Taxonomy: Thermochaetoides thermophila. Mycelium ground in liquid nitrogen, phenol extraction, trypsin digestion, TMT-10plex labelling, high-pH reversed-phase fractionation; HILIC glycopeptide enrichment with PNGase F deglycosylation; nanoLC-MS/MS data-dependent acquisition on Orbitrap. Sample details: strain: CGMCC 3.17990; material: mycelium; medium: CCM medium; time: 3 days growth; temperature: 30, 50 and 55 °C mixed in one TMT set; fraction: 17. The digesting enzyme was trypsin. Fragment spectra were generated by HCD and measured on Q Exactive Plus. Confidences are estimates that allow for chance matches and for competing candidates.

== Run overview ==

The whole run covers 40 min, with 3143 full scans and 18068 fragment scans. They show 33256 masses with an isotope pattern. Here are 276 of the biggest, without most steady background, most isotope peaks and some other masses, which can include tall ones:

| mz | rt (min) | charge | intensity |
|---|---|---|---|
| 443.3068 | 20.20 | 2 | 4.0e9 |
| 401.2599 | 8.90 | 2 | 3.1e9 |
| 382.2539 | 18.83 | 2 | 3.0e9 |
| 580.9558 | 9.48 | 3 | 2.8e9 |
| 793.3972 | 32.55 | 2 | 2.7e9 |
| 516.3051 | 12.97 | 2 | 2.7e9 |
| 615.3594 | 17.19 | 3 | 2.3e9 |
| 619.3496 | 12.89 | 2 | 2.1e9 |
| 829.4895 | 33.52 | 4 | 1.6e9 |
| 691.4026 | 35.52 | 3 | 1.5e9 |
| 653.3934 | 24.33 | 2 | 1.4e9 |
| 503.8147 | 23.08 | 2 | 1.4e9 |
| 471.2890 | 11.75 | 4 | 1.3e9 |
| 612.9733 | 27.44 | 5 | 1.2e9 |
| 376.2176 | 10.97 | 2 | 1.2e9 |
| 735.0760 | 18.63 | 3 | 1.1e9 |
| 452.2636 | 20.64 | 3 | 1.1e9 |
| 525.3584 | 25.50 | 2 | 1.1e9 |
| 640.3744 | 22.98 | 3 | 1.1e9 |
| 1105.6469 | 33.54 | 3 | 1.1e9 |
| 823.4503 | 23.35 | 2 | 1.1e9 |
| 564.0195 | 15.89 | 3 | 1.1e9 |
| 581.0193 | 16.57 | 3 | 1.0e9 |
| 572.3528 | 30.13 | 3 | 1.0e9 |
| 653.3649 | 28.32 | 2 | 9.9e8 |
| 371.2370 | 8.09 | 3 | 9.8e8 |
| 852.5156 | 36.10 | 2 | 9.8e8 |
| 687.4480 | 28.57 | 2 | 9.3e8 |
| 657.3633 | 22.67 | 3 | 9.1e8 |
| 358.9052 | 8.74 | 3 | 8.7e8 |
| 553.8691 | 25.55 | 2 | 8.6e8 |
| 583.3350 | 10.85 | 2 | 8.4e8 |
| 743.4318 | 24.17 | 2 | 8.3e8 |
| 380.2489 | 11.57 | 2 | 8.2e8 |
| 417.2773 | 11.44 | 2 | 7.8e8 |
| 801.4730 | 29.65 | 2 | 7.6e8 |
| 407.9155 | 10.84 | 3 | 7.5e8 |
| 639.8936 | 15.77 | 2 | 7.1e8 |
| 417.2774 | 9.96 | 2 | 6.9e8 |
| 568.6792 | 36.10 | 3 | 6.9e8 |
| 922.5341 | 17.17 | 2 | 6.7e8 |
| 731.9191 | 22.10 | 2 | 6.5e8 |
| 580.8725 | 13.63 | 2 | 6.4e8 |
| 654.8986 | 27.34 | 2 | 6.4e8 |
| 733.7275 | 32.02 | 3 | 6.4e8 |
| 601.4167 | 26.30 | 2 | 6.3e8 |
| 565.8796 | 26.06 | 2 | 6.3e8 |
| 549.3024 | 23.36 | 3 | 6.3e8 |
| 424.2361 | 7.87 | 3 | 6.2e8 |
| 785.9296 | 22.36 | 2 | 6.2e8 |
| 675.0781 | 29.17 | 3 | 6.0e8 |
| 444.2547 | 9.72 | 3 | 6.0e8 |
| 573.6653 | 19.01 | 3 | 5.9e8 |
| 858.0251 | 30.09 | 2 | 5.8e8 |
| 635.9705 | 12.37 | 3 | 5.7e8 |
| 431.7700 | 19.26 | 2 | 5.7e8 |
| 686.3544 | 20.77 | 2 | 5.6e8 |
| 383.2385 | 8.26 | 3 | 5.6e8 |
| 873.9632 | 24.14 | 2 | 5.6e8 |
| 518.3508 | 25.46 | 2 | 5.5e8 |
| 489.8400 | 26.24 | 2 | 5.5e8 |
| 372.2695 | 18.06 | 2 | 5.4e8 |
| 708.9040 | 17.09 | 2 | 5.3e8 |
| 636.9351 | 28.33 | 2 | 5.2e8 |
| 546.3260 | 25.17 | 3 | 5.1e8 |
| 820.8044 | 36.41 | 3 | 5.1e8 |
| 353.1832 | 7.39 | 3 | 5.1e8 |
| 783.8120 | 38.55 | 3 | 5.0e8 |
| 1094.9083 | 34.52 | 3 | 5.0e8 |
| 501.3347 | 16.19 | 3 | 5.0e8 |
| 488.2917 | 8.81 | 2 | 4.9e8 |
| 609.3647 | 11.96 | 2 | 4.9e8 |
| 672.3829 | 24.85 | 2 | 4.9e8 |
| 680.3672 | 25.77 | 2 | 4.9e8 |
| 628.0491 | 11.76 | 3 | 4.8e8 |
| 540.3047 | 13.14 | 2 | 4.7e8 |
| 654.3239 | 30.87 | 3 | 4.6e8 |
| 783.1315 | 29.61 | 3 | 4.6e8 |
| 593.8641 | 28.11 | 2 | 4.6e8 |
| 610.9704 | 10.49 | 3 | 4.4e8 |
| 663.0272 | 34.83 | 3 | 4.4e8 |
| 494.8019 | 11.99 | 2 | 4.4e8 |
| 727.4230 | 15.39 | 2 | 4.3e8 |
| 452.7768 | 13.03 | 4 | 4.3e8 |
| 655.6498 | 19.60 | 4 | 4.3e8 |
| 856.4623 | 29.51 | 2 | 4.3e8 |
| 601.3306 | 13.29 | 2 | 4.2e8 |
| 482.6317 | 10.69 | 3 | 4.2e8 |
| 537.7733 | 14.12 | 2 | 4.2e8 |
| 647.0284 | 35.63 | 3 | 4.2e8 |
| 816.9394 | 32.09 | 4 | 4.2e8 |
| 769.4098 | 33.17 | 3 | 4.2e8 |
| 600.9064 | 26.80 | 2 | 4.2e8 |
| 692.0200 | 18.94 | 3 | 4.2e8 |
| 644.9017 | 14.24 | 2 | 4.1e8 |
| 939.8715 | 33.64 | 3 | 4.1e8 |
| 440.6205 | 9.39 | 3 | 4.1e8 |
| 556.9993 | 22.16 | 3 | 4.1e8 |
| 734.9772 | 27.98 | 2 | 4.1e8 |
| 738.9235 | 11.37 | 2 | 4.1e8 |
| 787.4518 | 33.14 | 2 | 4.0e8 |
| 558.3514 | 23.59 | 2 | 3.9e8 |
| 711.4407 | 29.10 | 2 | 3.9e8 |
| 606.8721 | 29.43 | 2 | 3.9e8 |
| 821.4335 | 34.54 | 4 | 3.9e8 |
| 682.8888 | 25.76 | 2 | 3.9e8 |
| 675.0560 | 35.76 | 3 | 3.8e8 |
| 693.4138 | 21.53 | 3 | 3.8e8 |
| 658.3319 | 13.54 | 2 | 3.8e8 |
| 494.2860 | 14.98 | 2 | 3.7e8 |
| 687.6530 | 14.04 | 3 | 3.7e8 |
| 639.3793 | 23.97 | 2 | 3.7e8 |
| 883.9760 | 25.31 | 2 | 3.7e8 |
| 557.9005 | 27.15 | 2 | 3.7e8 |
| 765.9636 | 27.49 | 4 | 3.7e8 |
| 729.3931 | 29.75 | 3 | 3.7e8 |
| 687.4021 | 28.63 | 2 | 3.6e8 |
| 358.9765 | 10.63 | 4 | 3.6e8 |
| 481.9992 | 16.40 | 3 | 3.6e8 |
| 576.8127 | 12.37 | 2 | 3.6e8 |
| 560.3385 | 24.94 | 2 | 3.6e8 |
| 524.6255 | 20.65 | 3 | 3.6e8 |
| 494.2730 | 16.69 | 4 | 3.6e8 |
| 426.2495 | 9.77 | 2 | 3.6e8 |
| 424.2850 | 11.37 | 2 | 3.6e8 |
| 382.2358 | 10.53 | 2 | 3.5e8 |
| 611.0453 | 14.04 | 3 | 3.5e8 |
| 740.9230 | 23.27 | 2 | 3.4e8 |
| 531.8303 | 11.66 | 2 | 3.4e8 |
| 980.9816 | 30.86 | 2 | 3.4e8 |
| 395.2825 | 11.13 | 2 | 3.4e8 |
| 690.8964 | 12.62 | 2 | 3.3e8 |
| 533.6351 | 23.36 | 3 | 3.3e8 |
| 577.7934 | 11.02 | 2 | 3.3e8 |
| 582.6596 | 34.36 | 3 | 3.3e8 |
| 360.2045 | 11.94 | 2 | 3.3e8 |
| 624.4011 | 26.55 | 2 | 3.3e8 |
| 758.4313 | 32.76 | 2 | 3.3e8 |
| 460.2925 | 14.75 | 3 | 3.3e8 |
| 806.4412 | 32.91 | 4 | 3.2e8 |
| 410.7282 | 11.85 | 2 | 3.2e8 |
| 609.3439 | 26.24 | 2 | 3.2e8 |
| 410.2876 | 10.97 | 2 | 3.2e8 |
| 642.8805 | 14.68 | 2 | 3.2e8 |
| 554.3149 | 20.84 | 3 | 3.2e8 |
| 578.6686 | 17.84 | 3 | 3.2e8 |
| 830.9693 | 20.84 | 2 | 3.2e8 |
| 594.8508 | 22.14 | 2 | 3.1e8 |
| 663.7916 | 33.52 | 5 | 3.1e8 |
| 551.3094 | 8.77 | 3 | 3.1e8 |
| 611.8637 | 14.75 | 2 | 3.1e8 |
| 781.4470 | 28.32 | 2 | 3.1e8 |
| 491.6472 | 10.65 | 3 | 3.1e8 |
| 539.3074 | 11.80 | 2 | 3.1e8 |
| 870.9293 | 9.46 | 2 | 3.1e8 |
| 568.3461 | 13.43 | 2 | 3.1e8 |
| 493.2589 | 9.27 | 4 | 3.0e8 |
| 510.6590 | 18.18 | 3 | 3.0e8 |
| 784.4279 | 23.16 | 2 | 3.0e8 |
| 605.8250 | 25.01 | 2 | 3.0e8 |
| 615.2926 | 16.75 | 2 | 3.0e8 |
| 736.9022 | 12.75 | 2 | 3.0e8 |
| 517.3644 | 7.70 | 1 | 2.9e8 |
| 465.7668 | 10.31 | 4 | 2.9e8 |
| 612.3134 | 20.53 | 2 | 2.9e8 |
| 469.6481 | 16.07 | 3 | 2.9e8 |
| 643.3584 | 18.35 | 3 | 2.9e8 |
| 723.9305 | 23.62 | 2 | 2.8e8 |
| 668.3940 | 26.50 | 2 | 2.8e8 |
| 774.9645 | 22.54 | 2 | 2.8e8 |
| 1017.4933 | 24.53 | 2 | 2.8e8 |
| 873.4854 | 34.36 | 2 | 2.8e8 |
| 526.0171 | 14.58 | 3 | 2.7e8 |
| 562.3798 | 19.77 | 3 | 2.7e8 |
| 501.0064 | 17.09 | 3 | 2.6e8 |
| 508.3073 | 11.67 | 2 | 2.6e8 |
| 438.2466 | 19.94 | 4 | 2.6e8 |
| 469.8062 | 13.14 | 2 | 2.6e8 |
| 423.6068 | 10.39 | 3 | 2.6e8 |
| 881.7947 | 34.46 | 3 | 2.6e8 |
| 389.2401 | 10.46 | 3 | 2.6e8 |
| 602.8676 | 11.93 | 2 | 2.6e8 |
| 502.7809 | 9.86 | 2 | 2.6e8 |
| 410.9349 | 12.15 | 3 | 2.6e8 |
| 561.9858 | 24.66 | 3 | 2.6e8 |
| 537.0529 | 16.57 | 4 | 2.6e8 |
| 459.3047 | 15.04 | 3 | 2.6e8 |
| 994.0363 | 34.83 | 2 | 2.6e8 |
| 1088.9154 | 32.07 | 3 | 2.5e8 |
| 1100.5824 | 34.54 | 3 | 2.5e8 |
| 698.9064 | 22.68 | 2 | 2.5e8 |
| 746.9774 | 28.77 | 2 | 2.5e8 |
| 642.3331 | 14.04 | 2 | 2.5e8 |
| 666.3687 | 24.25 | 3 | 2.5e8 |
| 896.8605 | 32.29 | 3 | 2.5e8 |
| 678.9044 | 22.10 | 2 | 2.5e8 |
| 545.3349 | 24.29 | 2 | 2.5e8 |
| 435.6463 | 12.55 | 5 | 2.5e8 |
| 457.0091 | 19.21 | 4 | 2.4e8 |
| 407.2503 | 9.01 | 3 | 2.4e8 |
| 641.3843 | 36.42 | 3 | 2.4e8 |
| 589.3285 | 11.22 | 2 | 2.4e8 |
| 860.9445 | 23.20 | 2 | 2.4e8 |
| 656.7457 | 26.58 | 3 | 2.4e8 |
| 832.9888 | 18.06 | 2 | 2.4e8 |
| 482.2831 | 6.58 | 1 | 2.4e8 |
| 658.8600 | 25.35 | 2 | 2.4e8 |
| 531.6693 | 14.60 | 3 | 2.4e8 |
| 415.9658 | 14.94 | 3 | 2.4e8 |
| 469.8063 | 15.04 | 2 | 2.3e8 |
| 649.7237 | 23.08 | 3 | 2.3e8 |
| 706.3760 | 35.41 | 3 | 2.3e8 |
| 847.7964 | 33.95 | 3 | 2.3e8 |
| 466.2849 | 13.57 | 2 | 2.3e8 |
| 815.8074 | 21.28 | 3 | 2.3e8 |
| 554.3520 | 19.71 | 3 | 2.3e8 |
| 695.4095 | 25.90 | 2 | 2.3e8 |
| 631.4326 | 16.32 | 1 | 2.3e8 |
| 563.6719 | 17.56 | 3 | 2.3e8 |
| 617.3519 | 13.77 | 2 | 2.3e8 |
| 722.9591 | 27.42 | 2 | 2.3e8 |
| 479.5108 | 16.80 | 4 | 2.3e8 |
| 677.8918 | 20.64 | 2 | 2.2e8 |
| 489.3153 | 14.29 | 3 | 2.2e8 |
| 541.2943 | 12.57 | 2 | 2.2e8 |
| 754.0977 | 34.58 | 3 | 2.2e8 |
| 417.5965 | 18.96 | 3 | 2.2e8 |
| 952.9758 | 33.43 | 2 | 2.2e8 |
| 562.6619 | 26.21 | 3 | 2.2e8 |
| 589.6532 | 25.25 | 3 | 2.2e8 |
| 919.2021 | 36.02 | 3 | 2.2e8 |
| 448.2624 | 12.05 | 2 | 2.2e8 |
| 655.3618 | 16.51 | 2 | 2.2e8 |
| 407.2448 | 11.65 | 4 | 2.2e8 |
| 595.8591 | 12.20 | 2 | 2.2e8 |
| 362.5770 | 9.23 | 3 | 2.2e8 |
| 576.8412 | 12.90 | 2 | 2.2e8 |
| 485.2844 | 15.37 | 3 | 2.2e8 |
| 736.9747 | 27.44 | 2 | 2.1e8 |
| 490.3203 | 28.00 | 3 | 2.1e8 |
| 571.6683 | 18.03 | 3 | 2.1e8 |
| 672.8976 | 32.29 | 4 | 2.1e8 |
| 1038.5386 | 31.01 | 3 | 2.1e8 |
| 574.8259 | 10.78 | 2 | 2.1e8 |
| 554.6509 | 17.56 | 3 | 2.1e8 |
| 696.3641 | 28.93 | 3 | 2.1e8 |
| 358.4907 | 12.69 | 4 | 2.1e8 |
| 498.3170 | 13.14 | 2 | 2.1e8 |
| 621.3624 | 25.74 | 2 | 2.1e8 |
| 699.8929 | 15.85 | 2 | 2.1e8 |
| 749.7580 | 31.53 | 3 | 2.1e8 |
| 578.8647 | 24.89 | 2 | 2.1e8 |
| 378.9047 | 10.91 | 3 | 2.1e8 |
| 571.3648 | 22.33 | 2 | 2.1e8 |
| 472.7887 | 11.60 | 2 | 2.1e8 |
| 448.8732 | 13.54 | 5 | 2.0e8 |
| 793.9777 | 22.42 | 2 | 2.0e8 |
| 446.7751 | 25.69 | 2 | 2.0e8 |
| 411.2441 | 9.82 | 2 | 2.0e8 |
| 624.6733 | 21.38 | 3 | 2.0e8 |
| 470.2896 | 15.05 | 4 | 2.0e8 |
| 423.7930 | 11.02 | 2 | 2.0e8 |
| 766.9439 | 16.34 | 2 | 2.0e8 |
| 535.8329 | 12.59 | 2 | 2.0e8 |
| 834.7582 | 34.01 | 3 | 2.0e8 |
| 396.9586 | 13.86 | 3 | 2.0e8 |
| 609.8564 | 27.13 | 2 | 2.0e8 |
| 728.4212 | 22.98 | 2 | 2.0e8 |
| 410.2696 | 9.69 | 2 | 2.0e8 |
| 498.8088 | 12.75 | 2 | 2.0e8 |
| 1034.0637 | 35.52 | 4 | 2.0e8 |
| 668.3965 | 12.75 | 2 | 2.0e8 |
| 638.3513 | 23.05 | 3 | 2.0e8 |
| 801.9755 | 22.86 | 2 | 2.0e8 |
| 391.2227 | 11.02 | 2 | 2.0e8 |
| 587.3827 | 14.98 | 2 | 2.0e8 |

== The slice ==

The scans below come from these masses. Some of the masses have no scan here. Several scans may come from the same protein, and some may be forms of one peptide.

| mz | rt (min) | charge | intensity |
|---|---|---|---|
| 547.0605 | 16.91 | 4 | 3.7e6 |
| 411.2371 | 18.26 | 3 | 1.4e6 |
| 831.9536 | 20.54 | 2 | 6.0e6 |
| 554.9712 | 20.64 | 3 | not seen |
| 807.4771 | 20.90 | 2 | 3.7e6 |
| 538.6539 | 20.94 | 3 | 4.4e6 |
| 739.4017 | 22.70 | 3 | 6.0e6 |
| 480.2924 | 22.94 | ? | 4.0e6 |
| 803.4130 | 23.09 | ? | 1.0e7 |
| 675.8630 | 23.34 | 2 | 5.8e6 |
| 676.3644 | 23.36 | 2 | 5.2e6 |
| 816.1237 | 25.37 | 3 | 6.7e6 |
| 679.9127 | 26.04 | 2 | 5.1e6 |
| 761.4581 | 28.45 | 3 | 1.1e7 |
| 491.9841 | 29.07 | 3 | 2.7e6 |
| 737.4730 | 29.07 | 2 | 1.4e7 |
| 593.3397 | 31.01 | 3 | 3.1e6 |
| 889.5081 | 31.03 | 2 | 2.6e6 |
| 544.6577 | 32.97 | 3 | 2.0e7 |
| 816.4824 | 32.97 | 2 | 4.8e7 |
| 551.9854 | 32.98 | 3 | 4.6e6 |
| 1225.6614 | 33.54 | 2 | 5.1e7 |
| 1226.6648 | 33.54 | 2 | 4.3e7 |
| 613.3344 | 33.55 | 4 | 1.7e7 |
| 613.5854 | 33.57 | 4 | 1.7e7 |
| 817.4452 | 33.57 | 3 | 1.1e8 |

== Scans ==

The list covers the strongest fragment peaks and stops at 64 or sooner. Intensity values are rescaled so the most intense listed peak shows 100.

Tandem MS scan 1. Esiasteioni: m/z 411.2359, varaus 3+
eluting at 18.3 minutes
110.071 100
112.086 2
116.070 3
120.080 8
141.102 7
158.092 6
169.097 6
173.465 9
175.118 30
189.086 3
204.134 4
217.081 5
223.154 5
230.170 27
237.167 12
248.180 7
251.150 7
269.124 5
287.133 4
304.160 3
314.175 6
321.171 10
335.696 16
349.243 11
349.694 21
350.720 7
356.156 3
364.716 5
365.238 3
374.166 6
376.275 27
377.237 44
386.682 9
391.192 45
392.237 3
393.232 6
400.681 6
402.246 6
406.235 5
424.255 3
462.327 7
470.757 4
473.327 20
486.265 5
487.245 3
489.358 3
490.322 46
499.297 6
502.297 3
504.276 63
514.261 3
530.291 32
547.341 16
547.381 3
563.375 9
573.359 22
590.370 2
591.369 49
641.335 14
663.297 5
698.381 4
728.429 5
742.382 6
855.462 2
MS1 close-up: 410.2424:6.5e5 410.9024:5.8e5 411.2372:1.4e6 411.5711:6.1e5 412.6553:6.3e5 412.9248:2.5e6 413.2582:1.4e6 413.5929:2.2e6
Ranked matches:
1. (tmt)-FLTHLSER (0.85)
2. (tmt)-FITHLSER (0.10)
Ion assignments, taking the likeliest candidate:
imm. H	110.071
imm. R-NH3	112.086
imm. F	120.080
y1-NH3	158.092
y1	175.118
internal SE-CO	189.086
internal SE	217.081
internal HL-CO	223.154
tag ion	230.170
internal HL	251.150
y2-NH3	287.133
y2	304.160
y5++	321.171
a1	349.243
b4++	364.716
y3-NH3	374.166
b1	377.237
y3	391.192
a2	462.327
y4-H2O	486.265
y4-NH3	487.245
b2	490.322
y4	504.276
a3	563.375
b3-H2O	573.359
b3	591.369
y5	641.335
b4	728.429
y6	742.382
y7	855.462

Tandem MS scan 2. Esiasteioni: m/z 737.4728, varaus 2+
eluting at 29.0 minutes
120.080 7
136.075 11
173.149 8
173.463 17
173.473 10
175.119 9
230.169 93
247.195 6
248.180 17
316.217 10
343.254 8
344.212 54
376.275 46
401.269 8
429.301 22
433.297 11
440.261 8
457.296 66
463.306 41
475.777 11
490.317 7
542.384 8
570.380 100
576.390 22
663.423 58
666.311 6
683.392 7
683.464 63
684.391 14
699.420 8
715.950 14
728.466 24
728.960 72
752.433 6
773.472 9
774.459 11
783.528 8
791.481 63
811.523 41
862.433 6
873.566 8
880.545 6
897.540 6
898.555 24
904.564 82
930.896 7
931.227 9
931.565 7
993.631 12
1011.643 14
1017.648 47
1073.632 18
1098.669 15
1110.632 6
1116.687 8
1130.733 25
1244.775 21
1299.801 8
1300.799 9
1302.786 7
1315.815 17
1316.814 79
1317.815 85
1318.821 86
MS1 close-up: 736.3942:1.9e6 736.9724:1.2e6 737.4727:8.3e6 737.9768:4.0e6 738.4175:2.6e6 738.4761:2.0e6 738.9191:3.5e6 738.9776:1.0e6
Ranked matches:
1. (tmt)-NLLLQSLSK(tmt) (0.99)
Ion assignments:
tag ion	230.169
a1	316.217
b1	344.212
y1	376.275
a2	429.301
b2	457.296
y2	463.306
a3	542.384
b3	570.380
y3	576.390
y4	663.423
b4	683.464
precursor-H2O++	728.466
precursor-NH3++	728.960
y5-H2O	773.472
y5-NH3	774.459
a5	783.528
y5	791.481
b5	811.523
b6-H2O	880.545
b6	898.555
y6	904.564
b7-H2O	993.631
b7	1011.643
y7	1017.648
b8	1098.669
y8	1130.733

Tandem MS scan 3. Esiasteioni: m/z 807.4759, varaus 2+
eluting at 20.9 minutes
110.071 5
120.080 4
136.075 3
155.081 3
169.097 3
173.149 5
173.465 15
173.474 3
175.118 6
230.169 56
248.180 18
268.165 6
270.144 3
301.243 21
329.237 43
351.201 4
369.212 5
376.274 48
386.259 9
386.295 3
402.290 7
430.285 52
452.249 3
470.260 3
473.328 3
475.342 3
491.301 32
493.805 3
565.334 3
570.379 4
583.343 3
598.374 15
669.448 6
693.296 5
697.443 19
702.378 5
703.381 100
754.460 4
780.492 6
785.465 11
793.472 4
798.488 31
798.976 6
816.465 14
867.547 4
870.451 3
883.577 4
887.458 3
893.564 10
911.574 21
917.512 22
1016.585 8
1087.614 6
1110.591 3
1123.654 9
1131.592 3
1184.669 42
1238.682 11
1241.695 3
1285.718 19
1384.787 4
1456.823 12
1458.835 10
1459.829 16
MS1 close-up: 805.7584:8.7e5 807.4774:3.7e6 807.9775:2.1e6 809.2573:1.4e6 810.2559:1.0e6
Ranked matches:
1. (tmt)-VTPAVTIPDDK(tmt) (0.99)
Ion assignments:
internal PA	169.097
tag ion	230.169
internal PAV	268.165
internal TPA	270.144
a1	301.243
b1	329.237
internal TPAV	369.212
y1	376.274
a2	402.290
b2	430.285
y2	491.301
a4	570.379
b4	598.374
a5	669.448
b5	697.443
y4	703.381
b6	798.488
y5	816.465
a7	883.577
b7-H2O	893.564
b7	911.574
y6	917.512
y7	1016.585
y8	1087.614
b9	1123.654
y9	1184.669
b10	1238.682
y10	1285.718

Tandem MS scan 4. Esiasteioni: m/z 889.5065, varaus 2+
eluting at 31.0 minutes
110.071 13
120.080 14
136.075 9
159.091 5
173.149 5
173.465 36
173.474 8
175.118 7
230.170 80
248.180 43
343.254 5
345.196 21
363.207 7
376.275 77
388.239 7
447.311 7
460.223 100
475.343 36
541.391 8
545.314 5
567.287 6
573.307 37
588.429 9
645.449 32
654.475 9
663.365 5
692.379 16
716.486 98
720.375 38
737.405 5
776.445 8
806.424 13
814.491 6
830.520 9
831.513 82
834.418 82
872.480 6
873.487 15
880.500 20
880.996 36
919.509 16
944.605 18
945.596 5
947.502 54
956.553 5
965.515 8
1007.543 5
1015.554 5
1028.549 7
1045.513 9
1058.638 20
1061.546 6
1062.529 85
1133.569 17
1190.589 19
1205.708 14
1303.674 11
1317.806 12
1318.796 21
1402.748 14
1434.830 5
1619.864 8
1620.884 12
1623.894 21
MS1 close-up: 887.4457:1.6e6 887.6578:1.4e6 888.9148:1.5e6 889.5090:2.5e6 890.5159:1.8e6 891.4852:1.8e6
Ranked matches:
1. (tmt)-DDLFNIN(deam)AGIVK(tmt) (0.99)
Ion assignments:
imm. F	120.080
tag ion	230.170
b1	345.196
y1	376.275
b2	460.223
y2	475.343
a3	545.314
b3	573.307
y3	588.429
y4	645.449
a4	692.379
y5	716.486
b4	720.375
a5	806.424
y6-NH3	814.491
y6	831.513
b5	834.418
precursor-H2O++	880.500
precursor-NH3++	880.996
a6	919.509
y7	944.605
b6	947.502
y8	1058.638
b7	1062.529
b8	1133.569
b9	1190.589
y9	1205.708
b10	1303.674
y10	1318.796
b11	1402.748

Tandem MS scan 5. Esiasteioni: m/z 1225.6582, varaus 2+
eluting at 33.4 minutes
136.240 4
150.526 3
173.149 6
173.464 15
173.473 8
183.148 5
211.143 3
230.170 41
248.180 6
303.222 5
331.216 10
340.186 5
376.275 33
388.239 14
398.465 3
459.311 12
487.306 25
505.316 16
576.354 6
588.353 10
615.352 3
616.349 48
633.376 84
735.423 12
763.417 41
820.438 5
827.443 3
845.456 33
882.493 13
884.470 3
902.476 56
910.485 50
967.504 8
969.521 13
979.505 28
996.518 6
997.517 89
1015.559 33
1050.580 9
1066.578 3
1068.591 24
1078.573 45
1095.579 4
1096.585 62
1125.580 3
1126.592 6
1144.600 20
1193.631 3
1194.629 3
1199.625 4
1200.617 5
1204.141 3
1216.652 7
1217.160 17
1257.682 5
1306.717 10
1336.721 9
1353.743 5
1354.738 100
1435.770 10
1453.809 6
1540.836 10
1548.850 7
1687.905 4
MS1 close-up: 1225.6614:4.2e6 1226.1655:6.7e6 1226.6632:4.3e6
Ranked matches:
1. (tmt)-TGVEFFSVPIELGPN(deam)GAEK(tmt) (0.99)
Ion assignments:
internal PI-CO	183.148
internal PI	211.143
tag ion	230.170
a1	303.222
b1	331.216
internal PIE	340.186
y1	376.275
b2	388.239
a3	459.311
b3	487.306
y2	505.316
y3	576.354
a4	588.353
b4	616.349
y4	633.376
a5	735.423
b5	763.417
y6-H2O	827.443
y6	845.456
a6	882.493
y7-H2O	884.470
y7	902.476
b6	910.485
a7	969.521
b7-H2O	979.505
b7	997.517
y8	1015.559
a8	1068.591
b8-H2O	1078.573
b8	1096.585
y9-H2O	1126.592
y9	1144.600
b9	1193.631
b9 M+1	1194.629
precursor-H2O++	1216.652
precursor-H2O++ M+1	1217.160
y10	1257.682
b10	1306.717
y11-H2O	1336.721
y11	1354.738
b11	1435.770
y12	1453.809
y13	1540.836
b12	1548.850
y14	1687.905

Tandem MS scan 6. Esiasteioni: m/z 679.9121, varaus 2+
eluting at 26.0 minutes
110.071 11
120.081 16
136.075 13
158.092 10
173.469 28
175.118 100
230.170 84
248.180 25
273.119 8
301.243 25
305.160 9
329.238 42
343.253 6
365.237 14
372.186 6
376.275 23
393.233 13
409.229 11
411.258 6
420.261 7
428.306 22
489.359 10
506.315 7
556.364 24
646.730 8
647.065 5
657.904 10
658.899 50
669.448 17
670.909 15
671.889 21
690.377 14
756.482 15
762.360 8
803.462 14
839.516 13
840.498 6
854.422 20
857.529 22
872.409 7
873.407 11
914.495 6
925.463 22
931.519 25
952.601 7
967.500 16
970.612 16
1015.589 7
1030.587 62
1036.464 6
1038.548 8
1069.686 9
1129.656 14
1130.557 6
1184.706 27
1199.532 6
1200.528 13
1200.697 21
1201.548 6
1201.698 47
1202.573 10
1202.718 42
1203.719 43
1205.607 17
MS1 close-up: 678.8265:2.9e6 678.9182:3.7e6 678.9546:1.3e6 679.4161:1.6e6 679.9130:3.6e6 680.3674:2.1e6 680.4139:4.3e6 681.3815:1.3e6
Ranked matches:
1. (tmt)-VVQLSTLVDR (0.99)
Ion assignments:
y1-NH3	158.092
y1	175.118
tag ion	230.170
y2-NH3	273.119
a1	301.243
b1	329.238
y3-NH3	372.186
y7-H2O++	393.233
b2	428.306
b3	556.364
b4	669.448
precursor-H2O++	670.909
y6	690.377
b5	756.482
y7	803.462
b6-H2O	839.516
b6-NH3	840.498
b6	857.529
y8-NH3	914.495
y8	931.519
b7-H2O	952.601
b7	970.612
y9	1030.587
b8	1069.686
b9	1184.706
Probably co-isolated: (tmt)-YLTC(cam)SAIFR (2+, m/z 680.36): b2 506.315, b5 854.422, b6 925.463, y8 967.500, b7 1038.548

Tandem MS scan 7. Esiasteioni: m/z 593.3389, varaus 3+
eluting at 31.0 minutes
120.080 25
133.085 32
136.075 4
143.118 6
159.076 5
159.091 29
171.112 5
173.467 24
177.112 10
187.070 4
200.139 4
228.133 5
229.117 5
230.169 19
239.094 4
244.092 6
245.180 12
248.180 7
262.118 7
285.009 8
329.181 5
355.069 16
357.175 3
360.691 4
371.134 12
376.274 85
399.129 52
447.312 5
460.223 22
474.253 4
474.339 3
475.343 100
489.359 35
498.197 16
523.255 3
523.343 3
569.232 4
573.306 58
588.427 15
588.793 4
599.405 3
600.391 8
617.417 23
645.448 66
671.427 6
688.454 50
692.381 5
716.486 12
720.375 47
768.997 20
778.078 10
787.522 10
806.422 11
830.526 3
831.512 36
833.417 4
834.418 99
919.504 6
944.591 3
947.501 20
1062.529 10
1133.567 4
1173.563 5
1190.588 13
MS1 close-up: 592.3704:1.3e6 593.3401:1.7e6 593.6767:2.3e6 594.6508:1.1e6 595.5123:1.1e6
Same neutral mass as scan 4, in a different charge state and at about the same time. The peaks in common include that scan's b9, y1, y2, y3, y4, y5, y6 and y7.
Ranked matches:
1. (tmt)-DDLFNIN(deam)AGIVK(tmt) (0.99)
Ion assignments:
imm. F	120.080
internal GI-CO	143.118
internal N(deam)A-CO	159.076
internal GI	171.112
internal N(deam)A	187.070
internal NI-CO	200.139
internal NI	228.133
internal DL	229.117
tag ion	230.169
internal N(deam)AG	244.092
internal FN	262.118
internal IN(deam)AG	357.175
y1	376.274
b2	460.223
y2	475.343
b3	573.306
y3	588.427
y4	645.448
a4	692.381
y5	716.486
b4	720.375
a5	806.422
y6	831.512
b5	834.418
a6	919.504
y7	944.591
b6	947.501
b7	1062.529
b8	1133.567
b9-NH3	1173.563
b9	1190.588

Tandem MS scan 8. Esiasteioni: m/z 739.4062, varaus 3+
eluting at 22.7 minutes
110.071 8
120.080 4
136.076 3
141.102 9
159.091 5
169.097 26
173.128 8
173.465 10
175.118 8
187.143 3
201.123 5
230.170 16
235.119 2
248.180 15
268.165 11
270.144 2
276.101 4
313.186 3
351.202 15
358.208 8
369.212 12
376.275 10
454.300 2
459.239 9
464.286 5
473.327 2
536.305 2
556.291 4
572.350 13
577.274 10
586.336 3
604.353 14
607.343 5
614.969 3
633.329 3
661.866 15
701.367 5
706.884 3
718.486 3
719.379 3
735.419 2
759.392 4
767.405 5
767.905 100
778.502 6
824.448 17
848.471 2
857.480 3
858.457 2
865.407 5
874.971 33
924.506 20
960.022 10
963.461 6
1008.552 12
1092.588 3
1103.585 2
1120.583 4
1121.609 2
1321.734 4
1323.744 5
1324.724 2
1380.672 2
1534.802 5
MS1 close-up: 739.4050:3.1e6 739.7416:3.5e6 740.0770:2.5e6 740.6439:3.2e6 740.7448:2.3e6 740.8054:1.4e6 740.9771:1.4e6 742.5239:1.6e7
Ranked matches:
1. VTPAVTIPDDK(tmt)YDALVNR (0.99)
Ion assignments:
imm. Y	136.076
internal PA-CO	141.102
internal PA	169.097
a2	173.128
y1	175.118
b2	201.123
tag ion	230.170
internal PAV	268.165
internal TPA	270.144
b4-H2O	351.202
b4	369.212
y5	572.350
y8++	604.353
y9++	661.866
y10++	719.379
y11-NH3++	759.392
y11++	767.905
y12++	824.448
b14++	858.457
y13++	874.971
y14++	924.506
y15++	960.022
internal PDDK(tmt)YD	963.461
y16++	1008.552
y11	1534.802

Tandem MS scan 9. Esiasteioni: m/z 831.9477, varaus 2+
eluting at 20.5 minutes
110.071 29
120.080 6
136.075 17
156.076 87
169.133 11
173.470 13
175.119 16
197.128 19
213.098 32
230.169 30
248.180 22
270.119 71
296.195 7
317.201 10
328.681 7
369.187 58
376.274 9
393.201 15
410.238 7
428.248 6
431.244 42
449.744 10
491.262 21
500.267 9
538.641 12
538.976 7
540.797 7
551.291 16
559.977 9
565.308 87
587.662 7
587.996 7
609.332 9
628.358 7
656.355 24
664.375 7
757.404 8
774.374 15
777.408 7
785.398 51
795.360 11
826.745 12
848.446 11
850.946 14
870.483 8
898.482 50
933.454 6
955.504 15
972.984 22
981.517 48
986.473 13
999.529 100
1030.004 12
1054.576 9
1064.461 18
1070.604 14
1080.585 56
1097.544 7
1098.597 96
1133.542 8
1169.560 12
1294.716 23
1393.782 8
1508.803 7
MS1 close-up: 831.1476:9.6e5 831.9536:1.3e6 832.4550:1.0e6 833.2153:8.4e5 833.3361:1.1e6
Ranked matches:
1. (tmt)-SNPQELTVPVVGGH (0.90)
Ion assignments:
imm. H	110.071
y1	156.076
internal VP-CO	169.133
internal VP	197.128
y2	213.098
tag ion	230.169
y3	270.119
internal VPV	296.195
b1	317.201
y4	369.187
internal PVVGG	410.238
b2	431.244
y6	565.308
a4	628.358
b4	656.355
y7	664.375
a5	757.404
b5	785.398
a6	870.483
b6	898.482
b7-H2O	981.517
b7	999.529
a8	1070.604
b8-H2O	1080.585
b8	1098.597
b10	1294.716
b11	1393.782

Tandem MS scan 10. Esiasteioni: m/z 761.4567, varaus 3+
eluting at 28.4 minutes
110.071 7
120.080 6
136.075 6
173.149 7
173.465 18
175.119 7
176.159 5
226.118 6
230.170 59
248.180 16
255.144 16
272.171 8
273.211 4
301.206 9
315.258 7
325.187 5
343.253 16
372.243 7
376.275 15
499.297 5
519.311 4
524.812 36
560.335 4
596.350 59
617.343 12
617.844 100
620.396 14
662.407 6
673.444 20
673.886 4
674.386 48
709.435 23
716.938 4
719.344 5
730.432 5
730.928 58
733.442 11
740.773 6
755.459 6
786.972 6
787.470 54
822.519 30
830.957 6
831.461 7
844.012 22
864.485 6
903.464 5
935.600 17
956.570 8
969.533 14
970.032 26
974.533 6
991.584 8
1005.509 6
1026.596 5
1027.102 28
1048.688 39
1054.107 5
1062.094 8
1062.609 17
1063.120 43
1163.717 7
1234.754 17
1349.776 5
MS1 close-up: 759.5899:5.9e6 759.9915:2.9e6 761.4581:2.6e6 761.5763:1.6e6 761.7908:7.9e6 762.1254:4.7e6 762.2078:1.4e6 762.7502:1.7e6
Ranked matches:
1. (tmt)-AAFK(tmt)D(cam)ADIIIIPAGVPR (0.75)
2. something unlisted (0.25)
Ion assignments:
imm. F	120.080
y1	175.119
internal PAG	226.118
tag ion	230.170
y2-NH3	255.144
y2	272.171
a1	273.211
b1	301.206
internal PAGV	325.187
b2	372.243
y5	499.297
b3	519.311
b5++	524.812
b6++	560.335
y6	596.350
b7++	617.844
b8++	674.386
y7	709.435
b9++	730.928
precursor-H2O+++	755.459
b10++	787.470
y8	822.519
b11++	844.012
y9	935.600
b14++	956.570
y16++	991.584
y10	1048.688
y11	1163.717
y12	1234.754

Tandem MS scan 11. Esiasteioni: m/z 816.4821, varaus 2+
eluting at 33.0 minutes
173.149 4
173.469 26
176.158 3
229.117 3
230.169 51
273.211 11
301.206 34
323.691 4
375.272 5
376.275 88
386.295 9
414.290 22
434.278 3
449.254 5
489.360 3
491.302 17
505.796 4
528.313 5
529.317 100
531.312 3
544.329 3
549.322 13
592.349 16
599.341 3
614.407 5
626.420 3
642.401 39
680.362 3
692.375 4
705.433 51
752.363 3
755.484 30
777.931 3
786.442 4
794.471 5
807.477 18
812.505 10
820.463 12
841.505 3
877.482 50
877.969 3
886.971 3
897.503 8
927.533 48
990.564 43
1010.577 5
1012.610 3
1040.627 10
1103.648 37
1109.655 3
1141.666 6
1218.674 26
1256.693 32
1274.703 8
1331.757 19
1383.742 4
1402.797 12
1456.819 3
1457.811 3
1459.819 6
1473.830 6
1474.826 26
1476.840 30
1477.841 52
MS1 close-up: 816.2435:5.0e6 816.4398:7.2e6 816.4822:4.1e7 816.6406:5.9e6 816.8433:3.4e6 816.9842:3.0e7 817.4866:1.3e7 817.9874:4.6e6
Ranked matches:
1. (tmt)-AIDILGDLTDK(tmt) (0.99)
Ion assignments:
internal ID	229.117
tag ion	230.169
a1	273.211
b1	301.206
y1	376.275
a2	386.295
b2	414.290
y2	491.302
b3	529.317
y3	592.349
a4	614.407
b4	642.401
y4	705.433
b5	755.484
precursor-H2O++	807.477
b6	812.505
y5	820.463
y6	877.482
b7	927.533
y7	990.564
y8	1103.648
b9	1141.666
y9	1218.674
b10	1256.693
y10	1331.757

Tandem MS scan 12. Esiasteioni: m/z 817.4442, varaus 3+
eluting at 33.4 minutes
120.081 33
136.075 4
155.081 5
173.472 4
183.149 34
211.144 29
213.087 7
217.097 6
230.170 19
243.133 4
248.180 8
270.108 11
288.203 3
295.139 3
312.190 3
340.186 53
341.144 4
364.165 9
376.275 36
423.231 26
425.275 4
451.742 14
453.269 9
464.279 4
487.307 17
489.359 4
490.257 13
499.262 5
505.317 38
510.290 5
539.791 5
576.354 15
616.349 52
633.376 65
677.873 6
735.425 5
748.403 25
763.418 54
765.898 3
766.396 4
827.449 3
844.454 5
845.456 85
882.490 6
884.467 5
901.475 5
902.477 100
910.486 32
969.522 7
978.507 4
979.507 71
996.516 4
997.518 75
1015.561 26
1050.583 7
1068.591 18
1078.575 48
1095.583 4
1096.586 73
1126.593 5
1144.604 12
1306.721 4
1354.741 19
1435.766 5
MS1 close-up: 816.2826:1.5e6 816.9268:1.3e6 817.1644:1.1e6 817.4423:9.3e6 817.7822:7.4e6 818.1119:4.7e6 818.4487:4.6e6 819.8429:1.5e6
Same neutral mass as scan 5, in a different charge state and at about the same time. The peaks in common include that scan's y2, y3, y4, y6, y7, y8, y9 and y11.
Ranked matches:
1. (tmt)-TGVEFFSVPIELGPN(deam)GAEK(tmt) (0.99)
Ion assignments:
imm. F	120.081
internal GP	155.081
internal PI-CO	183.149
internal PI	211.144
internal PN(deam)	213.087
tag ion	230.170
internal IE	243.133
internal GPN(deam)	270.108
internal PIE	340.186
internal PN(deam)GA	341.144
y1	376.275
y6++	423.231
y7++	451.742
internal PIEL	453.269
b3	487.307
y2	505.317
internal PIELG	510.290
y3	576.354
b4	616.349
y4	633.376
y11++	677.873
a5	735.425
y5	748.403
b5	763.418
y6-H2O	827.449
y14++	844.454
y6	845.456
a6	882.490
y7-H2O	884.467
y7	902.477
b6	910.486
a7	969.522
b7-H2O	979.507
b7	997.518
y8	1015.561
a8	1068.591
b8-H2O	1078.575
b8	1096.586
y9-H2O	1126.593
y9	1144.604
b10	1306.721
y11	1354.741
b11	1435.766

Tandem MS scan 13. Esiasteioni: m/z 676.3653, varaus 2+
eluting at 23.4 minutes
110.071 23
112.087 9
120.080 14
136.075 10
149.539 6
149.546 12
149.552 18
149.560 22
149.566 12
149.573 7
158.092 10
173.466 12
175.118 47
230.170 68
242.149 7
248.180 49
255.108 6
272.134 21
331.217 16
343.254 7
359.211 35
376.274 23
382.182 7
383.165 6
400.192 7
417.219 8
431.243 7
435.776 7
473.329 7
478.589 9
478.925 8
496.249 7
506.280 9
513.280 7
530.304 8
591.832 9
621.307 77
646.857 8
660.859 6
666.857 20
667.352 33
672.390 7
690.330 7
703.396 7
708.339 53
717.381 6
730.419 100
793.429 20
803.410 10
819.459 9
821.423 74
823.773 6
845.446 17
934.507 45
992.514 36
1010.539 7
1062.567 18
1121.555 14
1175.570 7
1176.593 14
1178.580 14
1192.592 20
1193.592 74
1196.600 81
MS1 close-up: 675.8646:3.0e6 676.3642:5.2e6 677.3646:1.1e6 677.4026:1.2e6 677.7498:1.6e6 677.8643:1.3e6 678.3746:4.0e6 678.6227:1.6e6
Ranked matches:
1. (tmt)-EFDSILQNR at M+1 (0.99)
Ion assignments:
imm. R-NH3	112.087
imm. F	120.080
y1-NH3	158.092
y1	175.118
tag ion	230.170
internal LQ	242.149
y2-NH3	272.134
a1	331.217
b1	359.211
y3-NH3	400.192
y3	417.219
b2	506.280
y4-NH3	513.280
y4	530.304
b3	621.307
precursor-H2O++	666.857
precursor-NH3++	667.352
b4-H2O	690.330
b4	708.339
y6	730.419
a5	793.429
b5-H2O	803.410
b5	821.423
y7	845.446
b6	934.507
y8	992.514
b7	1062.567

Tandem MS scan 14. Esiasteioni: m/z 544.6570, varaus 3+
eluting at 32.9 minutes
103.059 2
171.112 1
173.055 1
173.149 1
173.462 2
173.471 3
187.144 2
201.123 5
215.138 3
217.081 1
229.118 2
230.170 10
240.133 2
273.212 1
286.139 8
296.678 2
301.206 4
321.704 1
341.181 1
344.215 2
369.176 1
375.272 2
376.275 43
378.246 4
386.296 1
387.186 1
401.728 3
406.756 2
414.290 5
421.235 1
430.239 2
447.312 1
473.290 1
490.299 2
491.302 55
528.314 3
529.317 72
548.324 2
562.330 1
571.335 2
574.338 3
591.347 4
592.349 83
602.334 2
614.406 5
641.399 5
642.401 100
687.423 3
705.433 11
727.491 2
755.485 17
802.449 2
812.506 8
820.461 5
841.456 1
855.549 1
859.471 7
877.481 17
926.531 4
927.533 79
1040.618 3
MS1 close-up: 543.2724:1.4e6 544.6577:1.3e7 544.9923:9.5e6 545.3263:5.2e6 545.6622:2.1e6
The same neutral mass as scan 11, in a different charge state and at about the same time. Recurring here: scan 11's b6, b7, y1, y2, y3, y4, y5 and y6.
Ranked matches:
1. (tmt)-AIDILGDLTDK(tmt) (0.99)
Ion assignments:
internal LG	171.112
internal GD	173.055
internal LT-CO	187.144
internal ID-CO	201.123
internal LT	215.138
internal TD	217.081
internal ID	229.118
tag ion	230.170
a1	273.212
internal LGD	286.139
y3++	296.678
b1	301.206
y4-H2O++	344.215
y1	376.275
a2	386.296
internal GDLT	387.186
y5-H2O++	401.728
b2	414.290
y6-H2O++	430.239
y2-H2O	473.290
y2	491.302
b3	529.317
y3-H2O	574.338
y3	592.349
a4	614.406
b4	642.401
y4-H2O	687.423
y4	705.433
a5	727.491
b5	755.485
y5-H2O	802.449
b6	812.506
y5	820.461
y6-H2O	859.471
y6	877.481
b7	927.533
b8	1040.618

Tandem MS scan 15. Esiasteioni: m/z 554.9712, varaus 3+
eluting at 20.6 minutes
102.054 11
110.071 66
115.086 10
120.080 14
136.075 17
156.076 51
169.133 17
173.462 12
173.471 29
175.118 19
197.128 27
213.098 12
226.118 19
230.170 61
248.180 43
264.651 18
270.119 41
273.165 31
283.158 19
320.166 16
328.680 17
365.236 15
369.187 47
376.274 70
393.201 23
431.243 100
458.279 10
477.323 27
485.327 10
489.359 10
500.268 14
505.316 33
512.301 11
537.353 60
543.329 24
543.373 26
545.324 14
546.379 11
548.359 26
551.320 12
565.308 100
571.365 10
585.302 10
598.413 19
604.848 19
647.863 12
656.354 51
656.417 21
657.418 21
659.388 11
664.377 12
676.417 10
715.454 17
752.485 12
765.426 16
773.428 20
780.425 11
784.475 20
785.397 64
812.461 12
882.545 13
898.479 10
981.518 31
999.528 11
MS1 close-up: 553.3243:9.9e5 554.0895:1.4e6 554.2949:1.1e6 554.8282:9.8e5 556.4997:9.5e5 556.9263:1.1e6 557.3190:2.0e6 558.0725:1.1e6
Same neutral mass as scan 9, in a different charge state and at about the same time. Shared peaks include scan 9's b6, b7, y1, y2, y3, y4, y6 and y7.
Ranked matches:
1. (tmt)-SNPQELTVPVVGGH (0.99)
Ion assignments:
imm. E	102.054
imm. H	110.071
y1	156.076
y2	213.098
tag ion	230.170
y3	270.119
y6++	283.158
y4	369.187
b2	431.243
y6	565.308
b4	656.354
y7	664.377
y8	765.426
b5	785.397
b6	898.479
b7-H2O	981.518
b7	999.528

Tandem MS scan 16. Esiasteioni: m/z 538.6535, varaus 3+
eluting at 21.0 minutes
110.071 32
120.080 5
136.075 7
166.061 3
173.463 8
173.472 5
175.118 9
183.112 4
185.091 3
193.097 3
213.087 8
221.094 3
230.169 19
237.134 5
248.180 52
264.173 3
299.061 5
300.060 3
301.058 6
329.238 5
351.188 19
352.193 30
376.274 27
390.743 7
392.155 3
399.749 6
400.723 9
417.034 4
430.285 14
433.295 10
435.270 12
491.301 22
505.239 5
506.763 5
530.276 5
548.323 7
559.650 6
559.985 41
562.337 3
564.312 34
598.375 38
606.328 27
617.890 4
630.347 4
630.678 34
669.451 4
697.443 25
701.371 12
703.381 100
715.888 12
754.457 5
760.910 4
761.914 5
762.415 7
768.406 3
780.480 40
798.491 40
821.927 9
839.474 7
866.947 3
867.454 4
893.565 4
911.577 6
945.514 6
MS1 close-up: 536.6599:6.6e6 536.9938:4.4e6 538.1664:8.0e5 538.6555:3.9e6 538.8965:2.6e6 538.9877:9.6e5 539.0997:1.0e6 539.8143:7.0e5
The same neutral mass as scan 3, in a different charge state and at about the same time. Shared peaks include scan 3's b2, b4, b5, b6, b7, y1, y2 and y4.
Ranked matches:
1. (tmt)-VTPAVTIPDDK(tmt) (0.99)
Ion assignments:
internal PD-CO	185.091
internal PD	213.087
tag ion	230.169
b1	329.238
y4++	352.193
y1	376.274
b2	430.285
y2	491.301
b4	598.375
y3	606.328
a5	669.451
b5	697.443
y4	703.381
b6-H2O	780.480
b6	798.491
b7-H2O	893.565
b7	911.577

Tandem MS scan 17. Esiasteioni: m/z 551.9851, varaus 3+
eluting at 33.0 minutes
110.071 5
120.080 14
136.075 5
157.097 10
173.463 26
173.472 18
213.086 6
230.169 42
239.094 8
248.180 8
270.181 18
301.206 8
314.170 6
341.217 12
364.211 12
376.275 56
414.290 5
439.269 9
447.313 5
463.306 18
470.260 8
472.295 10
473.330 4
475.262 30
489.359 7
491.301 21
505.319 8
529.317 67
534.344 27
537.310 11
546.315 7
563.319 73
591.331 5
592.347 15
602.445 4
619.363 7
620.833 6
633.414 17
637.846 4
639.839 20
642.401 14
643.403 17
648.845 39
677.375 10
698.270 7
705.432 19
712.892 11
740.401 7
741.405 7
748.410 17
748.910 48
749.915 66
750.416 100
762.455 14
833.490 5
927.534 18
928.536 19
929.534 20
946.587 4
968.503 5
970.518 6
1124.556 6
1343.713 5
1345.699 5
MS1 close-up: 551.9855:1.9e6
Relative to scan 11, the neutral mass is about 21.98 Da heavier. The peaks in common include scan 11's b1, b2, b3, b4, y1, y2, y3 and y4.
Ranked matches:
1. (tmt)-AIDILGDLTDK(tmt) with a sodium ion in place of a proton (+21.982 Da) (unlocalised) (0.90)
Ion assignments:
tag ion	230.169
b1	301.206
y1	376.275
b2	414.290
y2	491.301
b3	529.317
y8++	563.319
y3	592.347
y9++	620.833
b4	642.401
y10++	677.375
y4	705.432

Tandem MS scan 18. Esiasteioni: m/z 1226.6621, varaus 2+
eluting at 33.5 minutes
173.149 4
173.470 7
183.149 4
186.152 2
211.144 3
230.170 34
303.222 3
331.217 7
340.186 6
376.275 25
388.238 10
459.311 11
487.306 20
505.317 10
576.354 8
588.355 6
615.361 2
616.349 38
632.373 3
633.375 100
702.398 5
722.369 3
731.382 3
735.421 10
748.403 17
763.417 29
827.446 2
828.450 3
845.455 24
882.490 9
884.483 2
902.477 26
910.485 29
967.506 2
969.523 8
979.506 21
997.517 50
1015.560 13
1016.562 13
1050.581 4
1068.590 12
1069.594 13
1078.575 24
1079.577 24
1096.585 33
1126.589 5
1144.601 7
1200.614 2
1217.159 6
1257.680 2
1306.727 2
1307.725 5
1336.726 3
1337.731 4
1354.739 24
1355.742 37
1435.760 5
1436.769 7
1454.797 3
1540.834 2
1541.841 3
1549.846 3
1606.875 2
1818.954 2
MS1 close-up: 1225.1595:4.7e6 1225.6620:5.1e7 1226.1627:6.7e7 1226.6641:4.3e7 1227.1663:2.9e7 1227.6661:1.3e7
Ranked matches:
1. (tmt)-TGVEFFSVPIELGPN(deam)GAEK(tmt) at M+2 (0.90)
Ion assignments:
internal PI-CO	183.149
internal PI	211.144
tag ion	230.170
a1	303.222
b1	331.217
internal PIE	340.186
y1	376.275
b2	388.238
a3	459.311
b3	487.306
y2	505.317
y3	576.354
a4	588.355
y4-H2O	615.361
b4	616.349
y4	633.375
y5-NH3	731.382
a5	735.421
y5	748.403
b5	763.417
y6-H2O	827.446
y6-H2O M+1	828.450
y6	845.455
a6	882.490
y7	902.477
b6	910.485
a7	969.523
b7-H2O	979.506
b7	997.517
y8	1015.560
y8 M+1	1016.562
a8	1068.590
a8 M+1	1069.594
b8-H2O	1078.575
b8-H2O M+1	1079.577
b8	1096.585
y9-H2O	1126.589
y9	1144.601
precursor-NH3++	1217.159
y10	1257.680
b10	1306.727
b10 M+1	1307.725
y11-H2O	1336.726
y11-H2O M+1	1337.731
y11	1354.739
y11 M+1	1355.742
b11	1435.760
y12-NH3	1436.769
y13	1540.834
y13 M+1	1541.841

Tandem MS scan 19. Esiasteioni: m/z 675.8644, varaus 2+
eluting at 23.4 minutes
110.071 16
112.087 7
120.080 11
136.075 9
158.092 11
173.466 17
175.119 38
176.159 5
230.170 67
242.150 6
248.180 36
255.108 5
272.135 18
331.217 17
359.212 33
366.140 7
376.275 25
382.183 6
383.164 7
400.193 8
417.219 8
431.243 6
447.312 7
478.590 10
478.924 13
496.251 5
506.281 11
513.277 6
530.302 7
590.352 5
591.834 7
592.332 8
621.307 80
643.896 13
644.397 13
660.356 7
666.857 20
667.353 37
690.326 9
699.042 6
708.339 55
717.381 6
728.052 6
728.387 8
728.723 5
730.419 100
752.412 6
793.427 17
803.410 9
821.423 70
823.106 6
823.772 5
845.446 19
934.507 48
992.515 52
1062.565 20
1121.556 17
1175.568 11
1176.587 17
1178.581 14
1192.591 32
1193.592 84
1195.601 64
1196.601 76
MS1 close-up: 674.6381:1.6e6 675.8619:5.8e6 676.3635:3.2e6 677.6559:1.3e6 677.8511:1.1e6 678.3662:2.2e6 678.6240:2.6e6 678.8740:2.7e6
Ranked matches:
1. (tmt)-EFDSILQNR (0.99)
Ion assignments:
imm. R-NH3	112.087
imm. F	120.080
y1-NH3	158.092
y1	175.119
tag ion	230.170
internal LQ	242.150
y2-NH3	272.135
a1	331.217
b1	359.212
y3-NH3	400.193
y3	417.219
b2	506.281
y4-NH3	513.277
y4	530.302
b3	621.307
precursor-H2O++	666.857
precursor-NH3++	667.353
b4-H2O	690.326
b4	708.339
y6	730.419
a5	793.427
b5-H2O	803.410
b5	821.423
y7	845.446
b6	934.507
y8	992.515
b7	1062.565

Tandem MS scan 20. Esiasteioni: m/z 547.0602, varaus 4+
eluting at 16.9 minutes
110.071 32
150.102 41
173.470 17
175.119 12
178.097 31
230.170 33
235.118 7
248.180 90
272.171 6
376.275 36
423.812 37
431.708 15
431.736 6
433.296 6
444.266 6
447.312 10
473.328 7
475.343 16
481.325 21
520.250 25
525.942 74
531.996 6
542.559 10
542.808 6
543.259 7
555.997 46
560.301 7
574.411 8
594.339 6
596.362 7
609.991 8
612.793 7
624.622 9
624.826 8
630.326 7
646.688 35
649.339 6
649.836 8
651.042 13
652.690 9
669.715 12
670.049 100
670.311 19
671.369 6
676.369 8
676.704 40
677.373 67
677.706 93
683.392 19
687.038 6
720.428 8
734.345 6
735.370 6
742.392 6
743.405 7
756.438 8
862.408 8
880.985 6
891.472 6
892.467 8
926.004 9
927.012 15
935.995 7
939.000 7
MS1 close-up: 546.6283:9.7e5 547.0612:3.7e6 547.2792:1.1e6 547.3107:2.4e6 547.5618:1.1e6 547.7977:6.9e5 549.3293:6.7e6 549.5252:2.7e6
Ranked matches: unknown

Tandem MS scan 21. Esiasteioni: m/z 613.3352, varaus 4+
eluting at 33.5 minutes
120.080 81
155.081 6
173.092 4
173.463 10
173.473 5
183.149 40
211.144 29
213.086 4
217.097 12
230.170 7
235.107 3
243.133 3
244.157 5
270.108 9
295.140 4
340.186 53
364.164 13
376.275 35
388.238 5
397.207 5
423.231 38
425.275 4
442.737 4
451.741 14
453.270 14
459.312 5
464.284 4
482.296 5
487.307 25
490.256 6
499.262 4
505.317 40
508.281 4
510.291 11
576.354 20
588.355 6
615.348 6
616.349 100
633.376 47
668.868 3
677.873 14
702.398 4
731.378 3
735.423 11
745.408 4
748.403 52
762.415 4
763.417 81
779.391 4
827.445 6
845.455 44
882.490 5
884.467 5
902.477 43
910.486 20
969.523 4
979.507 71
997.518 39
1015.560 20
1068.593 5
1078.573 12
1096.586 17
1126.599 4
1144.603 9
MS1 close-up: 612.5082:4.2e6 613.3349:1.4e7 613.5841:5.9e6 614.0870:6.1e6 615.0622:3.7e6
The same neutral mass as scan 12, in a different charge state and at about the same time. Shared peaks include that scan's y5, y6, y6++, y7, y7++, y8, y9 and y11++.
Ranked matches:
1. (tmt)-TGVEFFSVPIELGPN(deam)GAEK(tmt) (0.99)
Ion assignments:
imm. F	120.080
internal GP	155.081
internal PI-CO	183.149
internal PI	211.144
internal PN(deam)	213.086
internal FS-H2O	217.097
tag ion	230.170
internal FS	235.107
internal IE	243.133
y2-H2O++	244.157
internal GPN(deam)	270.108
internal PIE	340.186
y1	376.275
b2	388.238
internal ELGP	397.207
y6++	423.231
y7-H2O++	442.737
y7++	451.741
internal PIEL	453.270
a3	459.312
b3	487.307
y2	505.317
y8++	508.281
internal PIELG	510.291
y3	576.354
a4	588.355
b4	616.349
y4	633.376
y11-H2O++	668.868
y11++	677.873
y5-NH3	731.378
a5	735.423
b5-H2O	745.408
y5	748.403
y13-NH3++	762.415
b5	763.417
y6-H2O	827.445
y6	845.455
a6	882.490
y7-H2O	884.467
y7	902.477
b6	910.486
a7	969.523
b7-H2O	979.507
b7	997.518
y8	1015.560
a8	1068.593
b8-H2O	1078.573
b8	1096.586
y9-H2O	1126.599
y9	1144.603

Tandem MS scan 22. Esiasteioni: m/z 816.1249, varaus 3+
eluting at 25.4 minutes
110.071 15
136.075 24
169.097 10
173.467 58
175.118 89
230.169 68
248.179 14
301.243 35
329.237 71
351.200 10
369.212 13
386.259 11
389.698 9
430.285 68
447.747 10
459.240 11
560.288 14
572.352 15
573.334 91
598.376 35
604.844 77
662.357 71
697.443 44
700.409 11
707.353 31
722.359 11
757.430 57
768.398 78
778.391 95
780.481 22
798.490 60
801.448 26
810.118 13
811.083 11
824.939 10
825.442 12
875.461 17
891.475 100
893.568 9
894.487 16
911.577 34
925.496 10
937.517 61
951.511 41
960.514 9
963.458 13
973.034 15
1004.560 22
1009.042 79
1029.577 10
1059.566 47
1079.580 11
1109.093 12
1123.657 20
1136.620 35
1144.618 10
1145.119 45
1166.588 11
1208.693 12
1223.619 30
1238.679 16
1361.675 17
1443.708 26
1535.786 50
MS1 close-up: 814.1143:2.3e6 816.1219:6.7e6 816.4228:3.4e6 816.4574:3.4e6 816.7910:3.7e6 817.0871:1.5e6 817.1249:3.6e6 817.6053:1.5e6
Compared with scan 16, this peptide measures about 832.41 Da heavier. The peaks in common include scan 16's b1, b2, b4, b5, b6 and b7. Moved by the same mass, divided by the ion's charge: that scan's y4 to 1535.786 (y11 here), y4++ to 768.398 (y11++ here).
Ranked matches:
1. (tmt)-VTPAVTIPDDK(tmt)YDALVN(deam)R (0.98)
Ion assignments:
imm. Y	136.075
internal PA	169.097
y1	175.118
tag ion	230.169
a1	301.243
b1	329.237
internal TPAV	369.212
b2	430.285
y5	573.334
b4	598.376
y8++	604.844
y9++	662.357
b5	697.443
y11++	768.398
b6-H2O	780.481
b6	798.490
precursor-H2O+++	810.118
y12++	824.939
y12++ M+1	825.442
y13++	875.461
b7-H2O	893.568
b7	911.577
b13++	937.517
y15-H2O++	951.511
y15++	960.514
internal PDDK(tmt)YD	963.458
b14++	973.034
y16++	1009.042
b15++	1029.577
y17++	1059.566
b9	1123.657
b17++	1136.620
b10	1238.679
y11	1535.786

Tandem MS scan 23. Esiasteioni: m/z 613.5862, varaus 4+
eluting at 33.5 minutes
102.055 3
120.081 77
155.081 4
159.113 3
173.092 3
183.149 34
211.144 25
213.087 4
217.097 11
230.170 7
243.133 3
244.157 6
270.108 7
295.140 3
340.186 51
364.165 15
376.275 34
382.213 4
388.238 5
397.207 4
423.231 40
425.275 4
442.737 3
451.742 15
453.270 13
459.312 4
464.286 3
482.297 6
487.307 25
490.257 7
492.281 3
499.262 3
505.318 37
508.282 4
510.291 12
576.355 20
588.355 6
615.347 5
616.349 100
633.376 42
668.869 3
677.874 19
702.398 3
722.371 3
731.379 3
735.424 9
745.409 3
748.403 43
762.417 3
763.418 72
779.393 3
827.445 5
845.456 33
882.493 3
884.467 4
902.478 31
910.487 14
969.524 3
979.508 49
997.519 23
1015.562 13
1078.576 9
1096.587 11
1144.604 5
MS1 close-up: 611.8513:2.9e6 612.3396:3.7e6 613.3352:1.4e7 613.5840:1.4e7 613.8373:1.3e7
Ranked matches:
1. (tmt)-TGVEFFSVPIELGPN(deam)GAEK(tmt) at M+1 (0.90)
Ion assignments:
imm. E	102.055
imm. F	120.081
internal GP	155.081
internal PI-CO	183.149
internal PI	211.144
internal PN(deam)	213.087
tag ion	230.170
internal IE	243.133
y2-H2O++	244.157
internal GPN(deam)	270.108
internal PIE	340.186
y1	376.275
b2	388.238
internal ELGP	397.207
y6++	423.231
y7-H2O++	442.737
y7++	451.742
internal PIEL	453.270
a3	459.312
b3	487.307
y2	505.318
y8++	508.282
internal PIELG	510.291
y3	576.355
a4	588.355
b4	616.349
y4	633.376
y11-H2O++	668.869
y11++	677.874
y5-NH3	731.379
a5	735.424
b5-H2O	745.409
y5	748.403
y13-NH3++	762.417
b5	763.418
y6-H2O	827.445
y6	845.456
a6	882.493
y7-H2O	884.467
y7	902.478
b6	910.487
a7	969.524
b7-H2O	979.508
b7	997.519
y8	1015.562
b8-H2O	1078.576
b8	1096.587
y9	1144.604

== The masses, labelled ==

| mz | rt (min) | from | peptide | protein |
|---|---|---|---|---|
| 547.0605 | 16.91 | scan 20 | unlabelled | - |
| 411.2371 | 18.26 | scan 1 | (tmt)-FLTHLSER | Calcium channel YVC1-like C-terminal transmembrane domain-containing protein (G0S7D3) |
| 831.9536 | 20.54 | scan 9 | (tmt)-SNPQELTVPVVGGH | Malate dehydrogenase (G0SHJ7) |
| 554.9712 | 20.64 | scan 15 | (tmt)-SNPQELTVPVVGGH | Malate dehydrogenase (G0SHJ7) |
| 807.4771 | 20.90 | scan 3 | (tmt)-VTPAVTIPDDK(tmt) | Malate dehydrogenase (G0SHJ7) |
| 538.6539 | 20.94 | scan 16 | (tmt)-VTPAVTIPDDK(tmt) | Malate dehydrogenase (G0SHJ7) |
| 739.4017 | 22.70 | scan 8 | VTPAVTIPDDK(tmt)YDALVNR | Malate dehydrogenase (G0SHJ7) |
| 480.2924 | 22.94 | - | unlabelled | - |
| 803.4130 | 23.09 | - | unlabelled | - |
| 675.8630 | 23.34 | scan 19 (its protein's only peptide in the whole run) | (tmt)-EFDSILQNR | Uncharacterized protein (G0S695) (rests on one peptide) |
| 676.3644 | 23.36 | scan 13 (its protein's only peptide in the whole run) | (tmt)-EFDSILQNR at M+1 | Uncharacterized protein (G0S695) (rests on one peptide) |
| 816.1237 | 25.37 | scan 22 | (tmt)-VTPAVTIPDDK(tmt)YDALVN(deam)R | Malate dehydrogenase (G0SHJ7) |
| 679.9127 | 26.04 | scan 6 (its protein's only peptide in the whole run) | (tmt)-VVQLSTLVDR | rRNA biogenesis protein RRP5 (G0S6T5) (rests on one peptide) |
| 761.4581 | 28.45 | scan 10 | (tmt)-AAFK(tmt)D(cam)ADIIIIPAGVPR (uncertain) | Malate dehydrogenase (G0SHJ7), if the peptide is right |
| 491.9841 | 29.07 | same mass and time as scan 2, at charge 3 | (tmt)-NLLLQSLSK(tmt) | Calcium channel YVC1-like C-terminal transmembrane domain-containing protein (G0S7D3) |
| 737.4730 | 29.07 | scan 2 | (tmt)-NLLLQSLSK(tmt) | Calcium channel YVC1-like C-terminal transmembrane domain-containing protein (G0S7D3) |
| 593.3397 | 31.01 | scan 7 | (tmt)-DDLFNIN(deam)AGIVK(tmt) | Malate dehydrogenase (G0SHJ7) |
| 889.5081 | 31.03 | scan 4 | (tmt)-DDLFNIN(deam)AGIVK(tmt) | Malate dehydrogenase (G0SHJ7) |
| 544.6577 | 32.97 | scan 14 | (tmt)-AIDILGDLTDK(tmt) | Malate dehydrogenase (G0SHJ7) |
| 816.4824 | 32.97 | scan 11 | (tmt)-AIDILGDLTDK(tmt) | Malate dehydrogenase (G0SHJ7) |
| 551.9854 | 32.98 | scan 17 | (tmt)-AIDILGDLTDK(tmt) and a sodium ion in place of a proton (+21.982 Da), position not fixed by the fragments | Malate dehydrogenase (G0SHJ7) |
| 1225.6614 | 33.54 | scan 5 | (tmt)-TGVEFFSVPIELGPN(deam)GAEK(tmt) | Malate dehydrogenase (G0SHJ7) |
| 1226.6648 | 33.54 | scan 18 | (tmt)-TGVEFFSVPIELGPN(deam)GAEK(tmt) at M+2 | Malate dehydrogenase (G0SHJ7) |
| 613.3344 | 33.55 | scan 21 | (tmt)-TGVEFFSVPIELGPN(deam)GAEK(tmt) | Malate dehydrogenase (G0SHJ7) |
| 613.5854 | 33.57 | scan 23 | (tmt)-TGVEFFSVPIELGPN(deam)GAEK(tmt) at M+1 | Malate dehydrogenase (G0SHJ7) |
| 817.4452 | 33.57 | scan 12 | (tmt)-TGVEFFSVPIELGPN(deam)GAEK(tmt) | Malate dehydrogenase (G0SHJ7) |

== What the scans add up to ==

- Scans 1 and 2: 2 peptides of Calcium channel YVC1-like C-terminal transmembrane domain-containing protein (CTHT_0036450, G0S7D3, Chaetomium thermophilum). These scans cover residues 122-129 and 188-196 of its 721 residues.
- Scans 3, 4, 5, 7, 8, 9, 11, 12, 14, 15, 16, 17, 18, 21, 22 and 23: 6 peptides of Malate dehydrogenase (CTHT_0070260, G0SHJ7, Chaetomium thermophilum). These scans cover residues 89-100, 166-179, 191-208 and 272-301 of its 330 residues. Scan 10 may belong here too.